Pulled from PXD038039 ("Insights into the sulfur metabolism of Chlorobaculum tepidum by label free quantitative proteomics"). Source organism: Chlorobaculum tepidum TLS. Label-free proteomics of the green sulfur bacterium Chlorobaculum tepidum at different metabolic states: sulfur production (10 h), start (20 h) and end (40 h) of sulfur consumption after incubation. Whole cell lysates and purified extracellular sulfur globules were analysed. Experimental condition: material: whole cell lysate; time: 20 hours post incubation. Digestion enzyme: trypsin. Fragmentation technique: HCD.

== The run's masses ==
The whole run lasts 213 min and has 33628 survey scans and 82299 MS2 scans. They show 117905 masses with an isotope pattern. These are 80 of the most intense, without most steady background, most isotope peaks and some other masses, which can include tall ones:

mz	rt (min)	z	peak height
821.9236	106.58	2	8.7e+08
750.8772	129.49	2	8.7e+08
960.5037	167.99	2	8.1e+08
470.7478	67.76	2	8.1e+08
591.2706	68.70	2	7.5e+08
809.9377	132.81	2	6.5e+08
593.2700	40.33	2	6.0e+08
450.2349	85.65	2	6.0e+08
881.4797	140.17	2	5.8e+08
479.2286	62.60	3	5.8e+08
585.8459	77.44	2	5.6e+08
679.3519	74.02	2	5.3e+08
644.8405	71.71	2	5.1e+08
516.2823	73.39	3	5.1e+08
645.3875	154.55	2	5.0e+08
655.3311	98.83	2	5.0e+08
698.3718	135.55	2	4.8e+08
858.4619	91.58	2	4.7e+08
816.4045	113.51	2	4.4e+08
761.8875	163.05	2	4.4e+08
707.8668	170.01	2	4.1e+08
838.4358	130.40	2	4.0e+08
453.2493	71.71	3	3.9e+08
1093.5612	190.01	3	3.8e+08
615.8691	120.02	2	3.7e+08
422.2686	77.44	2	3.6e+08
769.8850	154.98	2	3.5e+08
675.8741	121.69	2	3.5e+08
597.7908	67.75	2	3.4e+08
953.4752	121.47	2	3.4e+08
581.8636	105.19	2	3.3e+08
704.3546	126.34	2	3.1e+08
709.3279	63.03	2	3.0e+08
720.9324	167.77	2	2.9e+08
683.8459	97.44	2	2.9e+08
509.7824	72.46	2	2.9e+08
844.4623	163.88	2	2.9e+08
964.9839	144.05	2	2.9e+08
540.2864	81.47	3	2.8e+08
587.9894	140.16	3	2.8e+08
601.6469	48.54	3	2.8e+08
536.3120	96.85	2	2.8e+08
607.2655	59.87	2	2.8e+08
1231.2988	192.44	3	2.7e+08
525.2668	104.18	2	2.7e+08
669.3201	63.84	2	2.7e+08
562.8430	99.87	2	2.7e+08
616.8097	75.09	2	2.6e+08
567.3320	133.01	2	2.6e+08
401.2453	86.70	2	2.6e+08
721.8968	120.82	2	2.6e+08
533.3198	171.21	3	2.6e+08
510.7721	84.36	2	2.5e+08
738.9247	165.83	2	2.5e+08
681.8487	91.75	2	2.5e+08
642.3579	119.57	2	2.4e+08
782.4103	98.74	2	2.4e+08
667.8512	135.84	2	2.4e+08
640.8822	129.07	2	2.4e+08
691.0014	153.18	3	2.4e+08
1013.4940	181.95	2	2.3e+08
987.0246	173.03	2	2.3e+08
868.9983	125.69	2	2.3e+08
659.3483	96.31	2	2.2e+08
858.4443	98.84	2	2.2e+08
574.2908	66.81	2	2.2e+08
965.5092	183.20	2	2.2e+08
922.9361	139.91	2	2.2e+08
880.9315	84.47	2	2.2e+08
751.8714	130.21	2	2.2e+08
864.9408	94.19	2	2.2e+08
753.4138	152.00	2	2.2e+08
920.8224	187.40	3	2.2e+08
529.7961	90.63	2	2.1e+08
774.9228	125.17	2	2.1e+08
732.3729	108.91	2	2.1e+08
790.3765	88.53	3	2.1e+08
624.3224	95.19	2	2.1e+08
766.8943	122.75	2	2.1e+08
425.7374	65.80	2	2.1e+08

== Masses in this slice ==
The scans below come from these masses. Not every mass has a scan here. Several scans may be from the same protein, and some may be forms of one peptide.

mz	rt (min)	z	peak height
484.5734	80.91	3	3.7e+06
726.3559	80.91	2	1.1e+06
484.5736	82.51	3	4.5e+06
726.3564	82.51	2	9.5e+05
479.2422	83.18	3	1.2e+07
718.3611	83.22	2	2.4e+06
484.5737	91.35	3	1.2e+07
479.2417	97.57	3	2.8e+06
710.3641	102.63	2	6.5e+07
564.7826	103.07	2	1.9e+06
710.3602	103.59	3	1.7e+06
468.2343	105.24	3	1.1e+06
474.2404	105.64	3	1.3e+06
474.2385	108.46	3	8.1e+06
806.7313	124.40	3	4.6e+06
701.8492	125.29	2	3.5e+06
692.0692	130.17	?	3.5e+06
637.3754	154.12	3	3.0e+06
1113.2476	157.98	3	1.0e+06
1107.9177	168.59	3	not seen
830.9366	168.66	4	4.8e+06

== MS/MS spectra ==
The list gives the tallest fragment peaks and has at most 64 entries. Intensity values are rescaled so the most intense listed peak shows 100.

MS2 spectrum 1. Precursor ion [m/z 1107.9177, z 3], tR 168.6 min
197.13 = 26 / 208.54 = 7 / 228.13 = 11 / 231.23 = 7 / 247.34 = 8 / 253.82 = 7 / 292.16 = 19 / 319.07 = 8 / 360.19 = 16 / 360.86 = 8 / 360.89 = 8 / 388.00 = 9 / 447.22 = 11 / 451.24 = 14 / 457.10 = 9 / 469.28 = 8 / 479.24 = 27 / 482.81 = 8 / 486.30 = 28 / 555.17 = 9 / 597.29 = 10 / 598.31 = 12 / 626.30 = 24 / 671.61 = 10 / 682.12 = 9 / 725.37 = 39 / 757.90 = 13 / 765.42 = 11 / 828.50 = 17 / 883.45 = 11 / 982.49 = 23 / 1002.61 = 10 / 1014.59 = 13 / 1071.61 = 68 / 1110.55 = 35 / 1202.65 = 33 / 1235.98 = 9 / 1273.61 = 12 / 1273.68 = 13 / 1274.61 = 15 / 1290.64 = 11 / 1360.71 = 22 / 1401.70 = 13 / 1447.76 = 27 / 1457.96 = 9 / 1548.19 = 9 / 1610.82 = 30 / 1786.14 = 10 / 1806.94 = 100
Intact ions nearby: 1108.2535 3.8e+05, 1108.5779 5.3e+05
Top candidate: LNNHFVWAQYKIPVYSSAMGSVTLQPTLR isolated at M+1
Probability: 99%
Runners-up: none
Protein: Uncharacterized protein (CT1804, Q8KBI3)
Annotation: 486.30: y4+; 828.50: y7+; 1014.59: y9+; 1071.61: y10+; 1202.65: y11+; 1273.68: y12+; 1360.71: y13+; 1447.76: y14+; 1610.82: y15+; 1806.94: y17+; 228.13: b2+; 479.24: b4+; 626.30: b5+; 725.37: b6+; 982.49: b8+; 1110.55: b9+; 1273.61: b10+; 1401.70: b11+; 757.90: b12++; 469.28: y4-NH3+; 447.22: b7-H2O++; 451.24: a4+; 598.31: a5+; 197.13: internal-PV; 292.16: internal-YK; 360.19: internal-PVY; 1274.61: b10+ iso1

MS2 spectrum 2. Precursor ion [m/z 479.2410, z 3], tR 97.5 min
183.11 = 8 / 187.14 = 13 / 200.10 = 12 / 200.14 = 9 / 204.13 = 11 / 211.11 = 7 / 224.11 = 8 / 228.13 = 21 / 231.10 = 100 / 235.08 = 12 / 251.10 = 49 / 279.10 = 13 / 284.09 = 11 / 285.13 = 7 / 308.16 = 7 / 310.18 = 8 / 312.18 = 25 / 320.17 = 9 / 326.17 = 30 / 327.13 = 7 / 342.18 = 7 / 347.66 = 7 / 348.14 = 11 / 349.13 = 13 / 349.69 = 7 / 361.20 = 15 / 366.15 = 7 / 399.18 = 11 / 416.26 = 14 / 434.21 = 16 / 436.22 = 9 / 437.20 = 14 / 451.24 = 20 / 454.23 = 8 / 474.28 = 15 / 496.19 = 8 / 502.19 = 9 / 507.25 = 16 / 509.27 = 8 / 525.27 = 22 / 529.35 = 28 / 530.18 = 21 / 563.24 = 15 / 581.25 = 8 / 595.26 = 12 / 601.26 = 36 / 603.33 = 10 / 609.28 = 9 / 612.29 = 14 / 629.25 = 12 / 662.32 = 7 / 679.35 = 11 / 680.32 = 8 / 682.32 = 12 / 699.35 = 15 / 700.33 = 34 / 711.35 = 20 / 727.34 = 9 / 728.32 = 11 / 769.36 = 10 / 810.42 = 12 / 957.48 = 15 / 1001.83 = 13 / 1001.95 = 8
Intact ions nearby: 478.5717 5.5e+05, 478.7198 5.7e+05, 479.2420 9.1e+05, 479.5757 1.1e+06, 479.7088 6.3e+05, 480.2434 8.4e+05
Top candidate: unknown

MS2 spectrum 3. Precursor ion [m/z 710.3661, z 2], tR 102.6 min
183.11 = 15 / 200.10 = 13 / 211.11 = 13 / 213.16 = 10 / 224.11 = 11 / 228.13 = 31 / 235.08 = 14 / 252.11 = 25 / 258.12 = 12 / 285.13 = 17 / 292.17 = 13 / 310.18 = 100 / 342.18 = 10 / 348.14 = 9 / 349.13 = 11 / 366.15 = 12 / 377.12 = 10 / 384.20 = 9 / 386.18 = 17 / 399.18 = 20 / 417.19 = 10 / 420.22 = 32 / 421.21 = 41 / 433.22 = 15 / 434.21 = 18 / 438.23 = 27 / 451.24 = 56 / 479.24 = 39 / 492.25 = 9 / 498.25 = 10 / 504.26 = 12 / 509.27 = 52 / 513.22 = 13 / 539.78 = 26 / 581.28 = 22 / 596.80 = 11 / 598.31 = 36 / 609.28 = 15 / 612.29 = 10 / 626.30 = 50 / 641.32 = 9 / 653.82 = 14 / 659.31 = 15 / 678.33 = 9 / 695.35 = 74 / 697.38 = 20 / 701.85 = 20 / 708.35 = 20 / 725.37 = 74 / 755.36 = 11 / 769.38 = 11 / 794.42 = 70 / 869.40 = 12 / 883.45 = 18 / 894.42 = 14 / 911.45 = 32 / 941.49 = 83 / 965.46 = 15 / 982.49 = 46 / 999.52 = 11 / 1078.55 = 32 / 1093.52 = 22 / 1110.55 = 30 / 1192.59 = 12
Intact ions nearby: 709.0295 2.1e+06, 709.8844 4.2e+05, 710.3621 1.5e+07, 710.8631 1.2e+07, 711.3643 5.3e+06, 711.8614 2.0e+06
Top candidate: LNNHFVWAQYK
Probability: 90%
Runners-up: none
Protein: Uncharacterized protein (CT1804, Q8KBI3)
Annotation: 310.18: y2+; 438.23: y3+; 509.27: y4+; 695.35: y5+; 794.42: y6+; 941.49: y7+; 1078.55: y8+; 539.78: y8++; 1192.59: y9+; 596.80: y9++; 653.82: y10++; 228.13: b2+; 342.18: b3+; 479.24: b4+; 626.30: b5+; 725.37: b6+; 911.45: b7+; 982.49: b8+; 1110.55: b9+; 292.17: y2-H2O+; 420.22: y3-H2O+; 421.21: y3-NH3+; 492.25: y4-NH3+; 678.33: y5-NH3+; 211.11: b2-NH3+; 609.28: b5-NH3+; 708.35: b6-NH3+; 894.42: b7-NH3+; 965.46: b8-NH3+; 1093.52: b9-NH3+; 451.24: a4+; 598.31: a5+; 697.38: a6+; 701.85: p-NH3++; 200.10: internal-AQ; 224.11: internal-NH-CO; 252.11: internal-NH; 258.12: internal-WA; 285.13: internal-HF; 366.15: internal-NNH; 384.20: internal-HFV; 386.18: internal-WAQ; 399.18: internal-NHF; 433.22: internal-FVW; 498.25: internal-NHFV; 504.26: internal-FVWA; 513.22: internal-NNHF

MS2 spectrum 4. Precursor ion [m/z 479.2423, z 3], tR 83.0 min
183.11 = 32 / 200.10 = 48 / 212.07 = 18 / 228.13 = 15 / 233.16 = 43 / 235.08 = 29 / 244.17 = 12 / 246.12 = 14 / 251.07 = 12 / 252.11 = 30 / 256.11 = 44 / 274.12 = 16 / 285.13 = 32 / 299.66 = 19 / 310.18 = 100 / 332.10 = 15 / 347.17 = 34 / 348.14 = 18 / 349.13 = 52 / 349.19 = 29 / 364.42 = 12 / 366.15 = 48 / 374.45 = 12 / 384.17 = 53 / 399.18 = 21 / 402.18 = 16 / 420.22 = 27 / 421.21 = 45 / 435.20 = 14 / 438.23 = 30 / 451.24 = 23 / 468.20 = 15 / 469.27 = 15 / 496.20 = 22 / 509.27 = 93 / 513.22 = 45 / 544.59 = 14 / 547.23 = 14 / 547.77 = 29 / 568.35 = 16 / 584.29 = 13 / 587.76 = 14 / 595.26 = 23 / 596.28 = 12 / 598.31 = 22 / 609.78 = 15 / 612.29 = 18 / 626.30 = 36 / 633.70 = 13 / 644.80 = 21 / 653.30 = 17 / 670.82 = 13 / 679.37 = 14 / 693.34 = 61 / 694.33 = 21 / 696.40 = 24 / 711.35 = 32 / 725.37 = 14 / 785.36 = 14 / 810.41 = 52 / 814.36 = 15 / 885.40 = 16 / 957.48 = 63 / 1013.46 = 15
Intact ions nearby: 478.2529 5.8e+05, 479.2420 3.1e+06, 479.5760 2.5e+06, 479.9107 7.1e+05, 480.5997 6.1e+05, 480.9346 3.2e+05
Compared with scan 3, this peptide measures about 15.99 Da heavier. The peaks in common include that scan's b2+, b5+, b6+, y2+, y3+ and y4+. Moved by the same mass, divided by the ion's charge: scan 3's y5+ to 711.35, y6+ to 810.41, y7+ to 957.48, y8++ to 547.77.
Top candidate: LNNHFVW[+15.9949]AQYK
Probability: 90%
Runners-up: none
Protein: Uncharacterized protein (CT1804, Q8KBI3)
Annotation: 310.18: y2+; 438.23: y3+; 509.27: y4+; 711.35: y5+; 810.41: y6+; 957.48: y7+; 547.77: y8++; 228.13: b2+; 626.30: b5+; 725.37: b6+; 420.22: y3-H2O+; 421.21: y3-NH3+; 596.28: y9-NH3++; 653.30: y10-NH3++; 598.31: a5+; 366.15: internal-NNH; 399.18: internal-NHF; 402.18: internal-W[+15.9949]AQ; 513.22: internal-NNHF

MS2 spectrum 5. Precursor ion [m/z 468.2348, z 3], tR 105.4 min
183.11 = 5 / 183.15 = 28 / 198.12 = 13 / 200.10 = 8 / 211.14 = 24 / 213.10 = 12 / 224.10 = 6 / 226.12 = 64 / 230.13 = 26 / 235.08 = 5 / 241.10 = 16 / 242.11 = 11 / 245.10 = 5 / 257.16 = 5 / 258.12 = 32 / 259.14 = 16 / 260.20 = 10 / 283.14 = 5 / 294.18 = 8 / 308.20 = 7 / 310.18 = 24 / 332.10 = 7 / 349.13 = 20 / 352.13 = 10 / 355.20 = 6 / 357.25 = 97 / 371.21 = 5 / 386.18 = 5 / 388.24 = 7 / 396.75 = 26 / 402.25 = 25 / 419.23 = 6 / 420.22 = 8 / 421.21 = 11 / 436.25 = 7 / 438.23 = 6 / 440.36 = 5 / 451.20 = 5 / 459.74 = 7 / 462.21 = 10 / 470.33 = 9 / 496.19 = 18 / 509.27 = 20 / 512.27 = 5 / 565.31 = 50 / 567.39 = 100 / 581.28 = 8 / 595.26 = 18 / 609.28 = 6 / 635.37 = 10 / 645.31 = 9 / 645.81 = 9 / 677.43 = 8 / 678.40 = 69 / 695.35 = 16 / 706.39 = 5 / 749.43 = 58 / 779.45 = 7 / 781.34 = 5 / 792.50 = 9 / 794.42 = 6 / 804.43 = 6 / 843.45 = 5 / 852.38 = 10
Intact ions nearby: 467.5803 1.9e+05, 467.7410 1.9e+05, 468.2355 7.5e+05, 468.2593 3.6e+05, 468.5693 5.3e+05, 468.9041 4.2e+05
Top candidate: LNN[-17.0265]HFVWAQYK
Probability: 20%
Runners-up: LN[-17.0265]NHFVWAQYK [20%]
The fragments leave the site open.
Protein: Uncharacterized protein (CT1804, Q8KBI3), if the peptide is right
Annotation under the best match: 310.18: y2+; 438.23: y3+; 509.27: y4+; 695.35: y5+; 794.42: y6+; 645.31: y10++; 462.21: b4+; 609.28: b5+; 420.22: y3-H2O+; 421.21: y3-NH3+; 581.28: a5+; 645.81: y10++ iso1

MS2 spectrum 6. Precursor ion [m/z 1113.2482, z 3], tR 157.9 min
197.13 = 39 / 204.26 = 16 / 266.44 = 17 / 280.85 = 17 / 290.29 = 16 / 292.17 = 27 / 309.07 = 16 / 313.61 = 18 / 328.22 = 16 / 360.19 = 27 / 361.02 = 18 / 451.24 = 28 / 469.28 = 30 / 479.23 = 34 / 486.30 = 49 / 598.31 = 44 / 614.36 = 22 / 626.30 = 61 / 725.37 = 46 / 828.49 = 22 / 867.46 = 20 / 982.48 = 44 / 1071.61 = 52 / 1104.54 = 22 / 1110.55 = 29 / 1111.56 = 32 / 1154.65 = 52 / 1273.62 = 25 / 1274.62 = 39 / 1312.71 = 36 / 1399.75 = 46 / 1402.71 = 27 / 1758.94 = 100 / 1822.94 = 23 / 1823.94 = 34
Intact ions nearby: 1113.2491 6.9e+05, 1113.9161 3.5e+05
Top candidate: LNNHFVWAQYKIPVYSSAM[+15.9949]GSVTLQPTLR isolated at M+1
Probability: 90%
Runners-up: none
Protein: Uncharacterized protein (CT1804, Q8KBI3)
Annotation: 486.30: y4+; 614.36: y5+; 828.49: y7+; 1071.61: y10+; 1822.94: y17+; 479.23: b4+; 626.30: b5+; 725.37: b6+; 982.48: b8+; 1110.55: b9+; 1273.62: b10+; 469.28: y4-NH3+; 1154.65: y11-CH4SO+; 1312.71: y13-CH4SO+; 1399.75: y14-CH4SO+; 1758.94: y17-CH4SO+; 451.24: a4+; 598.31: a5+; 360.19: internal-PVY; 1111.56: b9+ iso1; 1274.62: b10+ iso1; 1823.94: y17+ iso1

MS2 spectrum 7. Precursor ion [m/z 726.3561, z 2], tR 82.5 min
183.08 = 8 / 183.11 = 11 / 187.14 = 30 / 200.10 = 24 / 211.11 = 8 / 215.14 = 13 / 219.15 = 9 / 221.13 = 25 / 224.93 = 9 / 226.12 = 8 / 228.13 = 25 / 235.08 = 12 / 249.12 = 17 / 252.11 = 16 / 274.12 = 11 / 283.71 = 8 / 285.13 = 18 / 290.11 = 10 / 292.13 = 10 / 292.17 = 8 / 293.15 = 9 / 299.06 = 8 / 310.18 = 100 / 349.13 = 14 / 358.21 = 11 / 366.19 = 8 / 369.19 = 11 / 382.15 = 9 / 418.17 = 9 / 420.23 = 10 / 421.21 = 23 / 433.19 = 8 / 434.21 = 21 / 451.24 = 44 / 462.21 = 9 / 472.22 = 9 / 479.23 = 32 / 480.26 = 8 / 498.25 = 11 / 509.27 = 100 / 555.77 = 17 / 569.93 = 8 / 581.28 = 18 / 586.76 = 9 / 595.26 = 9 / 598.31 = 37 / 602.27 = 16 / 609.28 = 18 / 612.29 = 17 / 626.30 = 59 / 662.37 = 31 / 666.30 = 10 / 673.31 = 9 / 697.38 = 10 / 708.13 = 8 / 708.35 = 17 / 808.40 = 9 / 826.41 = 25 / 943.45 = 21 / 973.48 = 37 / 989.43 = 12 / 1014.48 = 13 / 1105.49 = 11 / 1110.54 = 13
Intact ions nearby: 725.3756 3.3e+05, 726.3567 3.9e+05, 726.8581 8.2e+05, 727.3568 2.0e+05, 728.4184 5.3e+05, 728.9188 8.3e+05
Compared with scan 3, this peptide measures about 31.98 Da heavier. Recurring here: that scan's b2+, b4+, b5+, y2+ and y4+. Moved by the same mass: that scan's b7+ to 943.45, b8+ to 1014.48, y6+ to 826.41, y7+ to 973.48, y8+ to 1110.54.
Top candidate: LNNHFVW[+31.9898]AQYK
Probability: 90%
Runners-up: none
Protein: Uncharacterized protein (CT1804, Q8KBI3)
Annotation: 310.18: y2+; 509.27: y4+; 826.41: y6+; 973.48: y7+; 1110.54: y8+; 555.77: y8++; 228.13: b2+; 479.23: b4+; 626.30: b5+; 943.45: b7+; 472.22: b7++; 1014.48: b8+; 292.17: y2-H2O+; 293.15: y2-NH3+; 420.23: y3-H2O+; 421.21: y3-NH3+; 211.11: b2-NH3+; 462.21: b4-NH3+; 609.28: b5-NH3+; 708.35: b6-NH3+; 451.24: a4+; 598.31: a5+; 200.10: internal-AQ; 252.11: internal-NH; 285.13: internal-HF; 290.11: internal-W[+31.9898]A; 292.13: internal-QY; 418.17: internal-W[+31.9898]AQ; 498.25: internal-NHFV; 602.27: internal-HFVW[+31.9898]

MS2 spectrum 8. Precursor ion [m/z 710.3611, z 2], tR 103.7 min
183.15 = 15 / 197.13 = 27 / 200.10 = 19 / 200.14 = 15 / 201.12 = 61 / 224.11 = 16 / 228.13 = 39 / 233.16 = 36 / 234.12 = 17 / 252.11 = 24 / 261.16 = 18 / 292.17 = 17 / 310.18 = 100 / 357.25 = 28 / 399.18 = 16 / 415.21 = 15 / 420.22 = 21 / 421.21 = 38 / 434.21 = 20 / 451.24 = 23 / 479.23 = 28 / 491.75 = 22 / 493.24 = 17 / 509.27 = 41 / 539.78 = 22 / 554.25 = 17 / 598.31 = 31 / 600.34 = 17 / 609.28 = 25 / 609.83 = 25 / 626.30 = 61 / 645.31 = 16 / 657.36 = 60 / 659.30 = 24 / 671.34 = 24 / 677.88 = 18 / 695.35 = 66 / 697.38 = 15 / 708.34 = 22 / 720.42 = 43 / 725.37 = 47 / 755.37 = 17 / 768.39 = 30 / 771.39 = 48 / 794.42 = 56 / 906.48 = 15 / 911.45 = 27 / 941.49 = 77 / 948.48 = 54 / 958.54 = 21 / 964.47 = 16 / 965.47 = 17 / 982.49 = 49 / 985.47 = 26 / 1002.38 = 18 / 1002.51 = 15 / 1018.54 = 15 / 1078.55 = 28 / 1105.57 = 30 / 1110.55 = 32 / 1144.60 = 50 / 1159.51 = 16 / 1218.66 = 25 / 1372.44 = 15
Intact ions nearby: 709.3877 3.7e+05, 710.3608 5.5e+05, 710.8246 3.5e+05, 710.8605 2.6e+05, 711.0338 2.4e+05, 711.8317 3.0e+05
Same precursor as scan 3. Shared peaks include scan 3's b9+, y2+, y4+, y5+, y6+, y7+, y8+ and y8++.
Top candidate: LNNHFVWAQYK
Probability: 99%
Runners-up: none
Protein: Uncharacterized protein (CT1804, Q8KBI3)
Annotation: 310.18: y2+; 509.27: y4+; 695.35: y5+; 794.42: y6+; 941.49: y7+; 1078.55: y8+; 539.78: y8++; 228.13: b2+; 479.23: b4+; 626.30: b5+; 725.37: b6+; 911.45: b7+; 982.49: b8+; 491.75: b8++; 1110.55: b9+; 292.17: y2-H2O+; 420.22: y3-H2O+; 421.21: y3-NH3+; 645.31: y10-NH3++; 609.28: b5-NH3+; 708.34: b6-NH3+; 965.47: b8-NH3+; 200.14: a2+; 451.24: a4+; 598.31: a5+; 697.38: a6+; 200.10: internal-AQ; 224.11: internal-NH-CO; 252.11: internal-NH; 399.18: internal-NHF

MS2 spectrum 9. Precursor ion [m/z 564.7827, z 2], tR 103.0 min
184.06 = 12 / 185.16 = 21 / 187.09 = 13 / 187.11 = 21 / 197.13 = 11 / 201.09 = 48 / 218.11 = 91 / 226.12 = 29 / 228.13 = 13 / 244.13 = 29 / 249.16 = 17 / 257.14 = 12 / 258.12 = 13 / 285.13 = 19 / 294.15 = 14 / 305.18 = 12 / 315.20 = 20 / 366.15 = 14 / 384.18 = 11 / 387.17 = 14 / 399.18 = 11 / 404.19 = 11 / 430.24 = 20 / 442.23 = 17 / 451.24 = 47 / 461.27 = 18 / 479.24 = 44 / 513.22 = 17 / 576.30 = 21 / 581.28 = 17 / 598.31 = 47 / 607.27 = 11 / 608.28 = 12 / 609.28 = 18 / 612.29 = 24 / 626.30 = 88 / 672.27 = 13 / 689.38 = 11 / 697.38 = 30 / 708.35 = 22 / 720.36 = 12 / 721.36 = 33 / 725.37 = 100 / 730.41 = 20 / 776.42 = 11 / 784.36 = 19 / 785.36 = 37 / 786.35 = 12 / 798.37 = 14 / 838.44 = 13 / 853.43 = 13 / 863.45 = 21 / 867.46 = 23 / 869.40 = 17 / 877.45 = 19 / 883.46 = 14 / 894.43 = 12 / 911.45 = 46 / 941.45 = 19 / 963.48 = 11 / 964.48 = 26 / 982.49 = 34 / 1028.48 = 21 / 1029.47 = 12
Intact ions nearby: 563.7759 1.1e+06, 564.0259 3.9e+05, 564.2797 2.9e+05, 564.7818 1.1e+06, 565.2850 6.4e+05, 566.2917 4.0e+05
Against scan 8, the neutral mass is about 291.16 Da lighter. The peaks in common include scan 8's b2+, b4+, b5+, b6+, b7+ and b8+. Moved by the same mass: that scan's y4+ to 218.11 (y2+ here), y5+ to 404.19 (y3+ here).
Top candidate: LNNHFVWAQ
Probability: 99%
Runners-up: none
Protein: Uncharacterized protein (CT1804, Q8KBI3)
Annotation: 218.11: y2+; 404.19: y3+; 228.13: b2+; 479.24: b4+; 626.30: b5+; 725.37: b6+; 911.45: b7+; 982.49: b8+; 201.09: y2-NH3+; 387.17: y3-NH3+; 609.28: b5-NH3+; 708.35: b6-NH3+; 894.43: b7-NH3+; 964.48: b8-H2O+; 451.24: a4+; 598.31: a5+; 697.38: a6+; 883.46: a7+; 366.15: internal-NNH; 399.18: internal-NHF; 513.22: internal-NNHF

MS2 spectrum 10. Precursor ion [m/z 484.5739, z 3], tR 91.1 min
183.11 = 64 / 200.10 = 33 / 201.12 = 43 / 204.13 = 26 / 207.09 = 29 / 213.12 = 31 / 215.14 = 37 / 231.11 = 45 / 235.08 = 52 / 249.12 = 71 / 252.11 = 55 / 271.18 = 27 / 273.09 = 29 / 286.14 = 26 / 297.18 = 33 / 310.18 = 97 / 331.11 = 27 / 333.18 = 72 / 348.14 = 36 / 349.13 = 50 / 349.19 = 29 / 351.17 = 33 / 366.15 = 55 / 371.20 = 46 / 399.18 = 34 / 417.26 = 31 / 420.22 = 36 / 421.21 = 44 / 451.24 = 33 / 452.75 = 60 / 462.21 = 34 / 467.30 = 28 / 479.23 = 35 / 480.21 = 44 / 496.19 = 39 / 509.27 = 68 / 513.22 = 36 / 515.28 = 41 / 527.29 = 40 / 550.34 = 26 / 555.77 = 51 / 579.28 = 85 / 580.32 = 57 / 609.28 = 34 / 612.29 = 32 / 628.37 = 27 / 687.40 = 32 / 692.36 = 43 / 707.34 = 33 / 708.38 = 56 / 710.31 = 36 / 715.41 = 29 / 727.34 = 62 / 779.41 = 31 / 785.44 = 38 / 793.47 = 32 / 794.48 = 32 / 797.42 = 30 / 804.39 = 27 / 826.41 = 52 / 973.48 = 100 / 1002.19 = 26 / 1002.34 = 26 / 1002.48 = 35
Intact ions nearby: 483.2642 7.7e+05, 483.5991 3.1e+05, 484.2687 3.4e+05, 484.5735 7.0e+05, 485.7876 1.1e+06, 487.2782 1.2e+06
The same neutral mass as scan 7, in a different charge state, but 9 min later. Recurring here: scan 7's b4+, y2+, y4+, y6+, y7+ and y8++.
Top candidate: LNNHFVW[+31.9898]AQYK
Probability: 90%
Runners-up: none
Protein: Uncharacterized protein (CT1804, Q8KBI3)
Annotation: 310.18: y2+; 509.27: y4+; 727.34: y5+; 826.41: y6+; 973.48: y7+; 555.77: y8++; 479.23: b4+; 420.22: y3-H2O+; 421.21: y3-NH3+; 710.31: y5-NH3+; 462.21: b4-NH3+; 609.28: b5-NH3+; 451.24: a4+; 366.15: internal-NNH; 399.18: internal-NHF; 513.22: internal-NNHF

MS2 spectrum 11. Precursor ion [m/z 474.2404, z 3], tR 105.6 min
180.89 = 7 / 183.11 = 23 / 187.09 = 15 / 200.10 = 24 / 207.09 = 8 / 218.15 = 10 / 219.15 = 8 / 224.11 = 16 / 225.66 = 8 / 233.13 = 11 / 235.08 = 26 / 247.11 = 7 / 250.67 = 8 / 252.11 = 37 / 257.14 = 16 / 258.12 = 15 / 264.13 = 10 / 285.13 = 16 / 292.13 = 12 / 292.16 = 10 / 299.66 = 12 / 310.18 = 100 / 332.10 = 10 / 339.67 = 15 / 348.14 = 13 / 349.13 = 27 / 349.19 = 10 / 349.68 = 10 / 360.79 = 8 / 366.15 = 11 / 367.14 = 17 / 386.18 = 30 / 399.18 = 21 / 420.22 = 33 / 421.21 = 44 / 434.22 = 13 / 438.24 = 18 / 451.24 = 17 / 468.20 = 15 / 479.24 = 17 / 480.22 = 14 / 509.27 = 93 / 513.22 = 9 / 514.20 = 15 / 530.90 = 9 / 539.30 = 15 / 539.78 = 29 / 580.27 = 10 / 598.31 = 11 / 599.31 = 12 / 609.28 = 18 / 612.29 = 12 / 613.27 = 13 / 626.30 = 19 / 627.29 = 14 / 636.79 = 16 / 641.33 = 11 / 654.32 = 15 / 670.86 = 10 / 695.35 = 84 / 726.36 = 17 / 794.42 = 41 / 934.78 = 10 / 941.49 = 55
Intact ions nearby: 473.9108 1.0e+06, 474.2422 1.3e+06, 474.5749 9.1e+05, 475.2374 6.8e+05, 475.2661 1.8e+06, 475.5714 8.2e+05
Relative to scan 3, this peptide measures about 0.98 Da heavier. Shared peaks include that scan's y2+, y3+, y4+, y5+, y6+, y7+ and y8++. Moved by the same mass, divided by the ion's charge: scan 3's b4+ to 480.22, b5+ to 627.29, b6+ to 726.36, y10++ to 654.32.
Top candidate: LN[+0.9840]NHFVWAQYK
Probability: 55%
Runners-up: LNN[+0.9840]HFVWAQYK [45%]
The fragments leave the site open.
Protein: Uncharacterized protein (CT1804, Q8KBI3)
Annotation under the best match: 310.18: y2+; 438.24: y3+; 509.27: y4+; 695.35: y5+; 794.42: y6+; 941.49: y7+; 539.78: y8++; 654.32: y10++; 480.22: b4+; 627.29: b5+; 726.36: b6+; 292.16: y2-H2O+; 420.22: y3-H2O+; 421.21: y3-NH3+; 339.67: y5-NH3++; 609.28: b5-H2O+; 200.10: internal-AQ; 224.11: internal-NH-CO; 252.11: internal-NH; 257.14: internal-HF-CO; 258.12: internal-WA; 264.13: internal-QY-CO; 285.13: internal-HF; 292.13: internal-QY; 367.14: internal-N[+0.9840]NH; 386.18: internal-WAQ; 399.18: internal-NHF; 514.20: internal-N[+0.9840]NHF

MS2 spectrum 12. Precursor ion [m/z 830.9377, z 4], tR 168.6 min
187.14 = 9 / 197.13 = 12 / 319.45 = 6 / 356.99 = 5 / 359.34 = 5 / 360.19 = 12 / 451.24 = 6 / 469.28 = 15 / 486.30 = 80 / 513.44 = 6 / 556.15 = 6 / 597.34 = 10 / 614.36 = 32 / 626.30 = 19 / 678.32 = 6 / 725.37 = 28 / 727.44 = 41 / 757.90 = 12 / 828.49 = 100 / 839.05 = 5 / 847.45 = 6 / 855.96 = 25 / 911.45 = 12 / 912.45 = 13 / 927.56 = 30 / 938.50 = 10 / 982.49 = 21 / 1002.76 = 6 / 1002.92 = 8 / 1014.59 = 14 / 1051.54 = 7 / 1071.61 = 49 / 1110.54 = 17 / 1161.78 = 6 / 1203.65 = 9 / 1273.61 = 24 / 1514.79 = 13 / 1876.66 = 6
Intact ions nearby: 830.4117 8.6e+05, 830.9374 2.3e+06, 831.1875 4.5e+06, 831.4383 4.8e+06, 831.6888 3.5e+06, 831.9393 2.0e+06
Relative to scan 3, this peptide measures about 1901.00 Da heavier. The peaks in common include scan 3's b5+, b6+, b7+, b8+ and b9+.
Top candidate: LNNHFVWAQYKIPVYSSAMGSVTLQPTLR
Probability: 99%
Runners-up: none
Protein: Uncharacterized protein (CT1804, Q8KBI3)
Annotation: 486.30: y4+; 614.36: y5+; 727.44: y6+; 828.49: y7+; 927.56: y8+; 1014.59: y9+; 1071.61: y10+; 626.30: b5+; 725.37: b6+; 911.45: b7+; 982.49: b8+; 1110.54: b9+; 1273.61: b10+; 1514.79: b12+; 757.90: b12++; 855.96: b14++; 469.28: y4-NH3+; 597.34: y5-NH3+; 847.45: b14-NH3++; 1051.54: b18-NH3++; 197.13: internal-PV; 360.19: internal-PVY; 912.45: b7+ iso1

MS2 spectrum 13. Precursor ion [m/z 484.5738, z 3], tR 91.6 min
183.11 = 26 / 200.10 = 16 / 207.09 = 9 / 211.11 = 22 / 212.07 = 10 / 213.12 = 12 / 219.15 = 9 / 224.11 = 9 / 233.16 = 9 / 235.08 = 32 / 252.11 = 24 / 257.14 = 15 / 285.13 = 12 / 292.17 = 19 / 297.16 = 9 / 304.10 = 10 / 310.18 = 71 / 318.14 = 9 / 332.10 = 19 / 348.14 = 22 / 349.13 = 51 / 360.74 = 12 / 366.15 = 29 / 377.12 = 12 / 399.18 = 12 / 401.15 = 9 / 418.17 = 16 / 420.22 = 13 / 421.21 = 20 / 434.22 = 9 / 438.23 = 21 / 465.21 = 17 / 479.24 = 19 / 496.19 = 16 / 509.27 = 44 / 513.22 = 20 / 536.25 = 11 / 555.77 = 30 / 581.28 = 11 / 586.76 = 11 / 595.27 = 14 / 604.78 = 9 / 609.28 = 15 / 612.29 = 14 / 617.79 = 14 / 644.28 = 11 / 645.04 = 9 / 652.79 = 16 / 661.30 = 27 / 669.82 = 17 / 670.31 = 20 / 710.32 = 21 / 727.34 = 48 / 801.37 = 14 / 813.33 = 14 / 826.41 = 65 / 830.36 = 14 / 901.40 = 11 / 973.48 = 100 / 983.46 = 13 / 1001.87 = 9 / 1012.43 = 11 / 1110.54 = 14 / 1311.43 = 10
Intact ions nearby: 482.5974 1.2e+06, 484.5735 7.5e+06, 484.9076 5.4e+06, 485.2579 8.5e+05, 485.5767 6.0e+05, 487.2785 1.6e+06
Same precursor as scan 10. Recurring here: that scan's b4+, y2+, y4+, y5+, y6+, y7+ and y8++.
Top candidate: LNNHFVW[+31.9898]AQYK
Probability: 90%
Runners-up: none
Protein: Uncharacterized protein (CT1804, Q8KBI3)
Annotation: 310.18: y2+; 438.23: y3+; 509.27: y4+; 727.34: y5+; 826.41: y6+; 973.48: y7+; 1110.54: y8+; 555.77: y8++; 669.82: y10++; 479.24: b4+; 292.17: y2-H2O+; 420.22: y3-H2O+; 421.21: y3-NH3+; 710.32: y5-NH3+; 661.30: y10-NH3++; 211.11: b2-NH3+; 609.28: b5-NH3+; 200.10: internal-AQ; 224.11: internal-NH-CO; 252.11: internal-NH; 257.14: internal-HF-CO; 285.13: internal-HF; 318.14: internal-VW[+31.9898]; 366.15: internal-NNH; 399.18: internal-NHF; 418.17: internal-W[+31.9898]AQ; 465.21: internal-FVW[+31.9898]; 513.22: internal-NNHF; 536.25: internal-FVW[+31.9898]A; 670.31: y10++ iso1

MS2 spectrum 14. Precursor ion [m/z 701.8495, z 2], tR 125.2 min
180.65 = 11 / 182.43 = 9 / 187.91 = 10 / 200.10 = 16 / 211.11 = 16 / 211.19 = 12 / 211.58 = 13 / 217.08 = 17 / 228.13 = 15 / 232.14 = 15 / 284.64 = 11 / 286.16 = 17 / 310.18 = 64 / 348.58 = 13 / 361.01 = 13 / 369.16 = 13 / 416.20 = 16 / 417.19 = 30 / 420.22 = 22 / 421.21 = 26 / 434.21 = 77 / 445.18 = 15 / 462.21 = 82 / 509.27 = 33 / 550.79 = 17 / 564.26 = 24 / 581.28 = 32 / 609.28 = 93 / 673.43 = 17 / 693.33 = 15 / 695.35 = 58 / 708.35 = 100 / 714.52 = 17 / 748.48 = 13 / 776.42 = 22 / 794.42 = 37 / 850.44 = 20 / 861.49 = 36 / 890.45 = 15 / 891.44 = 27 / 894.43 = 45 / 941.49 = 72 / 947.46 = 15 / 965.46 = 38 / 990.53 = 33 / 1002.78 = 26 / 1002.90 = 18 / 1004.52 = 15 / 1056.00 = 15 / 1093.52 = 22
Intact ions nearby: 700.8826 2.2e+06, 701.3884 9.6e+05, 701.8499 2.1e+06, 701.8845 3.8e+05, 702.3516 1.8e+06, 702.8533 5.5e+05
Compared with scan 8, this peptide measures about 17.02 Da lighter. The peaks in common include scan 8's b2+, y2+, y4+, y5+, y6+ and y7+. Shifted by that mass: scan 8's b4+ to 462.21, b5+ to 609.28, b6+ to 708.35, b7+ to 894.43, b8+ to 965.46.
Top candidate: LNN[-17.0265]HFVWAQYK
Probability: 60%
Runners-up: LN[-17.0265]NHFVWAQYK [15%]
The fragments leave the site open.
Protein: Uncharacterized protein (CT1804, Q8KBI3), if the peptide is right
Annotation under the best match: 310.18: y2+; 509.27: y4+; 695.35: y5+; 794.42: y6+; 941.49: y7+; 228.13: b2+; 462.21: b4+; 609.28: b5+; 708.35: b6+; 894.43: b7+; 965.46: b8+; 1093.52: b9+; 420.22: y3-H2O+; 421.21: y3-NH3+; 211.11: b2-NH3+; 445.18: b4-NH3+; 947.46: b8-H2O+; 434.21: a4+; 581.28: a5+; 693.33: p-NH3++; 200.10: internal-AQ; 286.16: internal-VW

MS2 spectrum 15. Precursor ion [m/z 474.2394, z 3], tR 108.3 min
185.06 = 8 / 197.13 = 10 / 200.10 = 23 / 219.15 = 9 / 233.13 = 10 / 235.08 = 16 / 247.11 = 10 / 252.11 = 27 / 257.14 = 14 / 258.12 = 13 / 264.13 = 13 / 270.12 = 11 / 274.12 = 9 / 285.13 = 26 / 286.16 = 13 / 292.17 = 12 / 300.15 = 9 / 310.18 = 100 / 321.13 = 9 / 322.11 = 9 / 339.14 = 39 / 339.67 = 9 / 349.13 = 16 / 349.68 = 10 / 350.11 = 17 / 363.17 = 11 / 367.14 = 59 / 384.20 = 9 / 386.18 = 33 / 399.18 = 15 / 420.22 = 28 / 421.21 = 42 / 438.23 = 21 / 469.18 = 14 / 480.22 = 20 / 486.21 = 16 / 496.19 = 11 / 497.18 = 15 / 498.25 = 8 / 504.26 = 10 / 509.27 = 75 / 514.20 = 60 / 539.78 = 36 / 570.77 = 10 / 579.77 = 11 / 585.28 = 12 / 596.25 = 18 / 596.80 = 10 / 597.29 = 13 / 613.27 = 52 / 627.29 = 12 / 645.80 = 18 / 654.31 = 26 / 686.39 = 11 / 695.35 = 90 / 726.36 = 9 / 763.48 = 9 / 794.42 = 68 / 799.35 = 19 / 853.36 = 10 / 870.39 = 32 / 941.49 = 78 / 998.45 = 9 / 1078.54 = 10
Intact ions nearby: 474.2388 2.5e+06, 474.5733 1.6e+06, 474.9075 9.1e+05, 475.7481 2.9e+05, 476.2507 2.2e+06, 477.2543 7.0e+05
Relative to scan 3, this peptide measures about 0.98 Da heavier. The peaks in common include that scan's y3+, y4+, y5+, y6+, y7+, y8+, y8++ and y9++. Shifted by that mass, divided by the ion's charge: scan 3's b4+ to 480.22, b5+ to 627.29, b6+ to 726.36, y10++ to 654.31.
Top candidate: LN[+0.9840]NHFVWAQYK
Probability: 55%
Runners-up: LNN[+0.9840]HFVWAQYK [45%]
The fragments leave the site open.
Protein: Uncharacterized protein (CT1804, Q8KBI3)
Annotation under the best match: 310.18: y2+; 438.23: y3+; 509.27: y4+; 695.35: y5+; 794.42: y6+; 941.49: y7+; 1078.54: y8+; 539.78: y8++; 596.80: y9++; 654.31: y10++; 480.22: b4+; 627.29: b5+; 726.36: b6+; 292.17: y2-H2O+; 420.22: y3-H2O+; 421.21: y3-NH3+; 339.67: y5-NH3++; 645.80: y10-NH3++; 200.10: internal-AQ; 252.11: internal-NH; 257.14: internal-HF-CO; 258.12: internal-WA; 285.13: internal-HF; 286.16: internal-VW; 363.17: internal-AQY; 367.14: internal-N[+0.9840]NH; 384.20: internal-HFV; 386.18: internal-WAQ; 399.18: internal-NHF; 498.25: internal-NHFV; 504.26: internal-FVWA; 514.20: internal-N[+0.9840]NHF

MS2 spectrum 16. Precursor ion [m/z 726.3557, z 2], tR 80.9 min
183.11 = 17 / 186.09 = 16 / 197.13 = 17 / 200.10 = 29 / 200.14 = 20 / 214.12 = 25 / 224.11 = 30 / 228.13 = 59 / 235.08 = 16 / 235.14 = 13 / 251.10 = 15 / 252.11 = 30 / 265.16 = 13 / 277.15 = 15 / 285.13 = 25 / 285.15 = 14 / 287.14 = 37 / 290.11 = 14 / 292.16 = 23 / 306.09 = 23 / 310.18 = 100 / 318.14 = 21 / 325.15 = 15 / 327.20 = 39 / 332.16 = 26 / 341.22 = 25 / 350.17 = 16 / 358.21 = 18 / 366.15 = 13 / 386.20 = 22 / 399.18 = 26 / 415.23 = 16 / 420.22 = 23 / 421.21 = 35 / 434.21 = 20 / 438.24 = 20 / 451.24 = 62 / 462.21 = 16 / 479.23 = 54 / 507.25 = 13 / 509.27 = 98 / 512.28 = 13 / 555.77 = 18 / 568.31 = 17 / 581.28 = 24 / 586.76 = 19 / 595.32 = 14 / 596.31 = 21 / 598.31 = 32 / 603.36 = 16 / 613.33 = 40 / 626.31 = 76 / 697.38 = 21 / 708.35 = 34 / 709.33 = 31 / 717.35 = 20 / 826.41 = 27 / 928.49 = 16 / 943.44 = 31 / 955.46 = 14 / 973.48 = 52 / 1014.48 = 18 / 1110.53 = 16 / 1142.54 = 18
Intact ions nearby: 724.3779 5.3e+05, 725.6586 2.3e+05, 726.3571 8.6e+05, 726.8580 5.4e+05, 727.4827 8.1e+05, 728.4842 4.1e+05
Same precursor as scan 7, but 2 min earlier. Shared peaks include scan 7's b7+, b8+, y2+, y4+, y6+, y7+, y8+ and y8++.
Top candidate: LNNHFVW[+31.9898]AQYK
Probability: 90%
Runners-up: none
Protein: Uncharacterized protein (CT1804, Q8KBI3)
Annotation: 310.18: y2+; 438.24: y3+; 509.27: y4+; 826.41: y6+; 973.48: y7+; 1110.53: y8+; 555.77: y8++; 228.13: b2+; 479.23: b4+; 626.31: b5+; 943.44: b7+; 1014.48: b8+; 1142.54: b9+; 292.16: y2-H2O+; 420.22: y3-H2O+; 421.21: y3-NH3+; 325.15: b3-NH3+; 462.21: b4-NH3+; 708.35: b6-NH3+; 200.14: a2+; 451.24: a4+; 598.31: a5+; 717.35: p-H2O++; 200.10: internal-AQ; 224.11: internal-NH-CO; 252.11: internal-NH; 285.13: internal-HF; 290.11: internal-W[+31.9898]A; 318.14: internal-VW[+31.9898]; 366.15: internal-NNH; 399.18: internal-NHF

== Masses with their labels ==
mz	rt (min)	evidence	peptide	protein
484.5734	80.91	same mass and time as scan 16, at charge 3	LNNHFVW[+31.9898]AQYK	Uncharacterized protein (Q8KBI3)
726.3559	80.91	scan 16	LNNHFVW[+31.9898]AQYK	Uncharacterized protein (Q8KBI3)
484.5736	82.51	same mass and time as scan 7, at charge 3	LNNHFVW[+31.9898]AQYK	Uncharacterized protein (Q8KBI3)
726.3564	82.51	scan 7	LNNHFVW[+31.9898]AQYK	Uncharacterized protein (Q8KBI3)
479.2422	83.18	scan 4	LNNHFVW[+15.9949]AQYK	Uncharacterized protein (Q8KBI3)
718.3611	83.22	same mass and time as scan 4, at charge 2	LNNHFVW[+15.9949]AQYK	Uncharacterized protein (Q8KBI3)
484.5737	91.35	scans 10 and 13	LNNHFVW[+31.9898]AQYK	Uncharacterized protein (Q8KBI3)
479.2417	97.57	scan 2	unlabelled	-
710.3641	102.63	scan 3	LNNHFVWAQYK	Uncharacterized protein (Q8KBI3)
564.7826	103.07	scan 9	LNNHFVWAQ	Uncharacterized protein (Q8KBI3)
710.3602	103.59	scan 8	LNNHFVWAQYK	Uncharacterized protein (Q8KBI3)
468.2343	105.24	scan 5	LNN[-17.0265]HFVWAQYK (only a guess)	Uncharacterized protein (Q8KBI3), if the peptide is right
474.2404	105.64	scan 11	LN[+0.9840]NHFVWAQYK (site uncertain)	Uncharacterized protein (Q8KBI3)
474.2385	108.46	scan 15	LN[+0.9840]NHFVWAQYK (site uncertain)	Uncharacterized protein (Q8KBI3)
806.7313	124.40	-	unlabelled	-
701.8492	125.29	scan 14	LNN[-17.0265]HFVWAQYK (uncertain)	Uncharacterized protein (Q8KBI3), if the peptide is right
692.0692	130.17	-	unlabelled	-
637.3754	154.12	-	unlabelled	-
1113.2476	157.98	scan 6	LNNHFVWAQYKIPVYSSAM[+15.9949]GSVTLQPTLR isolated at M+1	Uncharacterized protein (Q8KBI3)
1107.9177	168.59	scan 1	LNNHFVWAQYKIPVYSSAMGSVTLQPTLR isolated at M+1	Uncharacterized protein (Q8KBI3)
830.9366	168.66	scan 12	LNNHFVWAQYKIPVYSSAMGSVTLQPTLR	Uncharacterized protein (Q8KBI3)

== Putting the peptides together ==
- Scans 1, 3, 4, 6, 7, 8, 9, 10, 11, 12, 13, 15 and 16: 3 peptides of Uncharacterized protein (CT1804, Q8KBI3). These scans cover residues 330-358 of its 386 residues. Scans 5 and 14 may belong here too.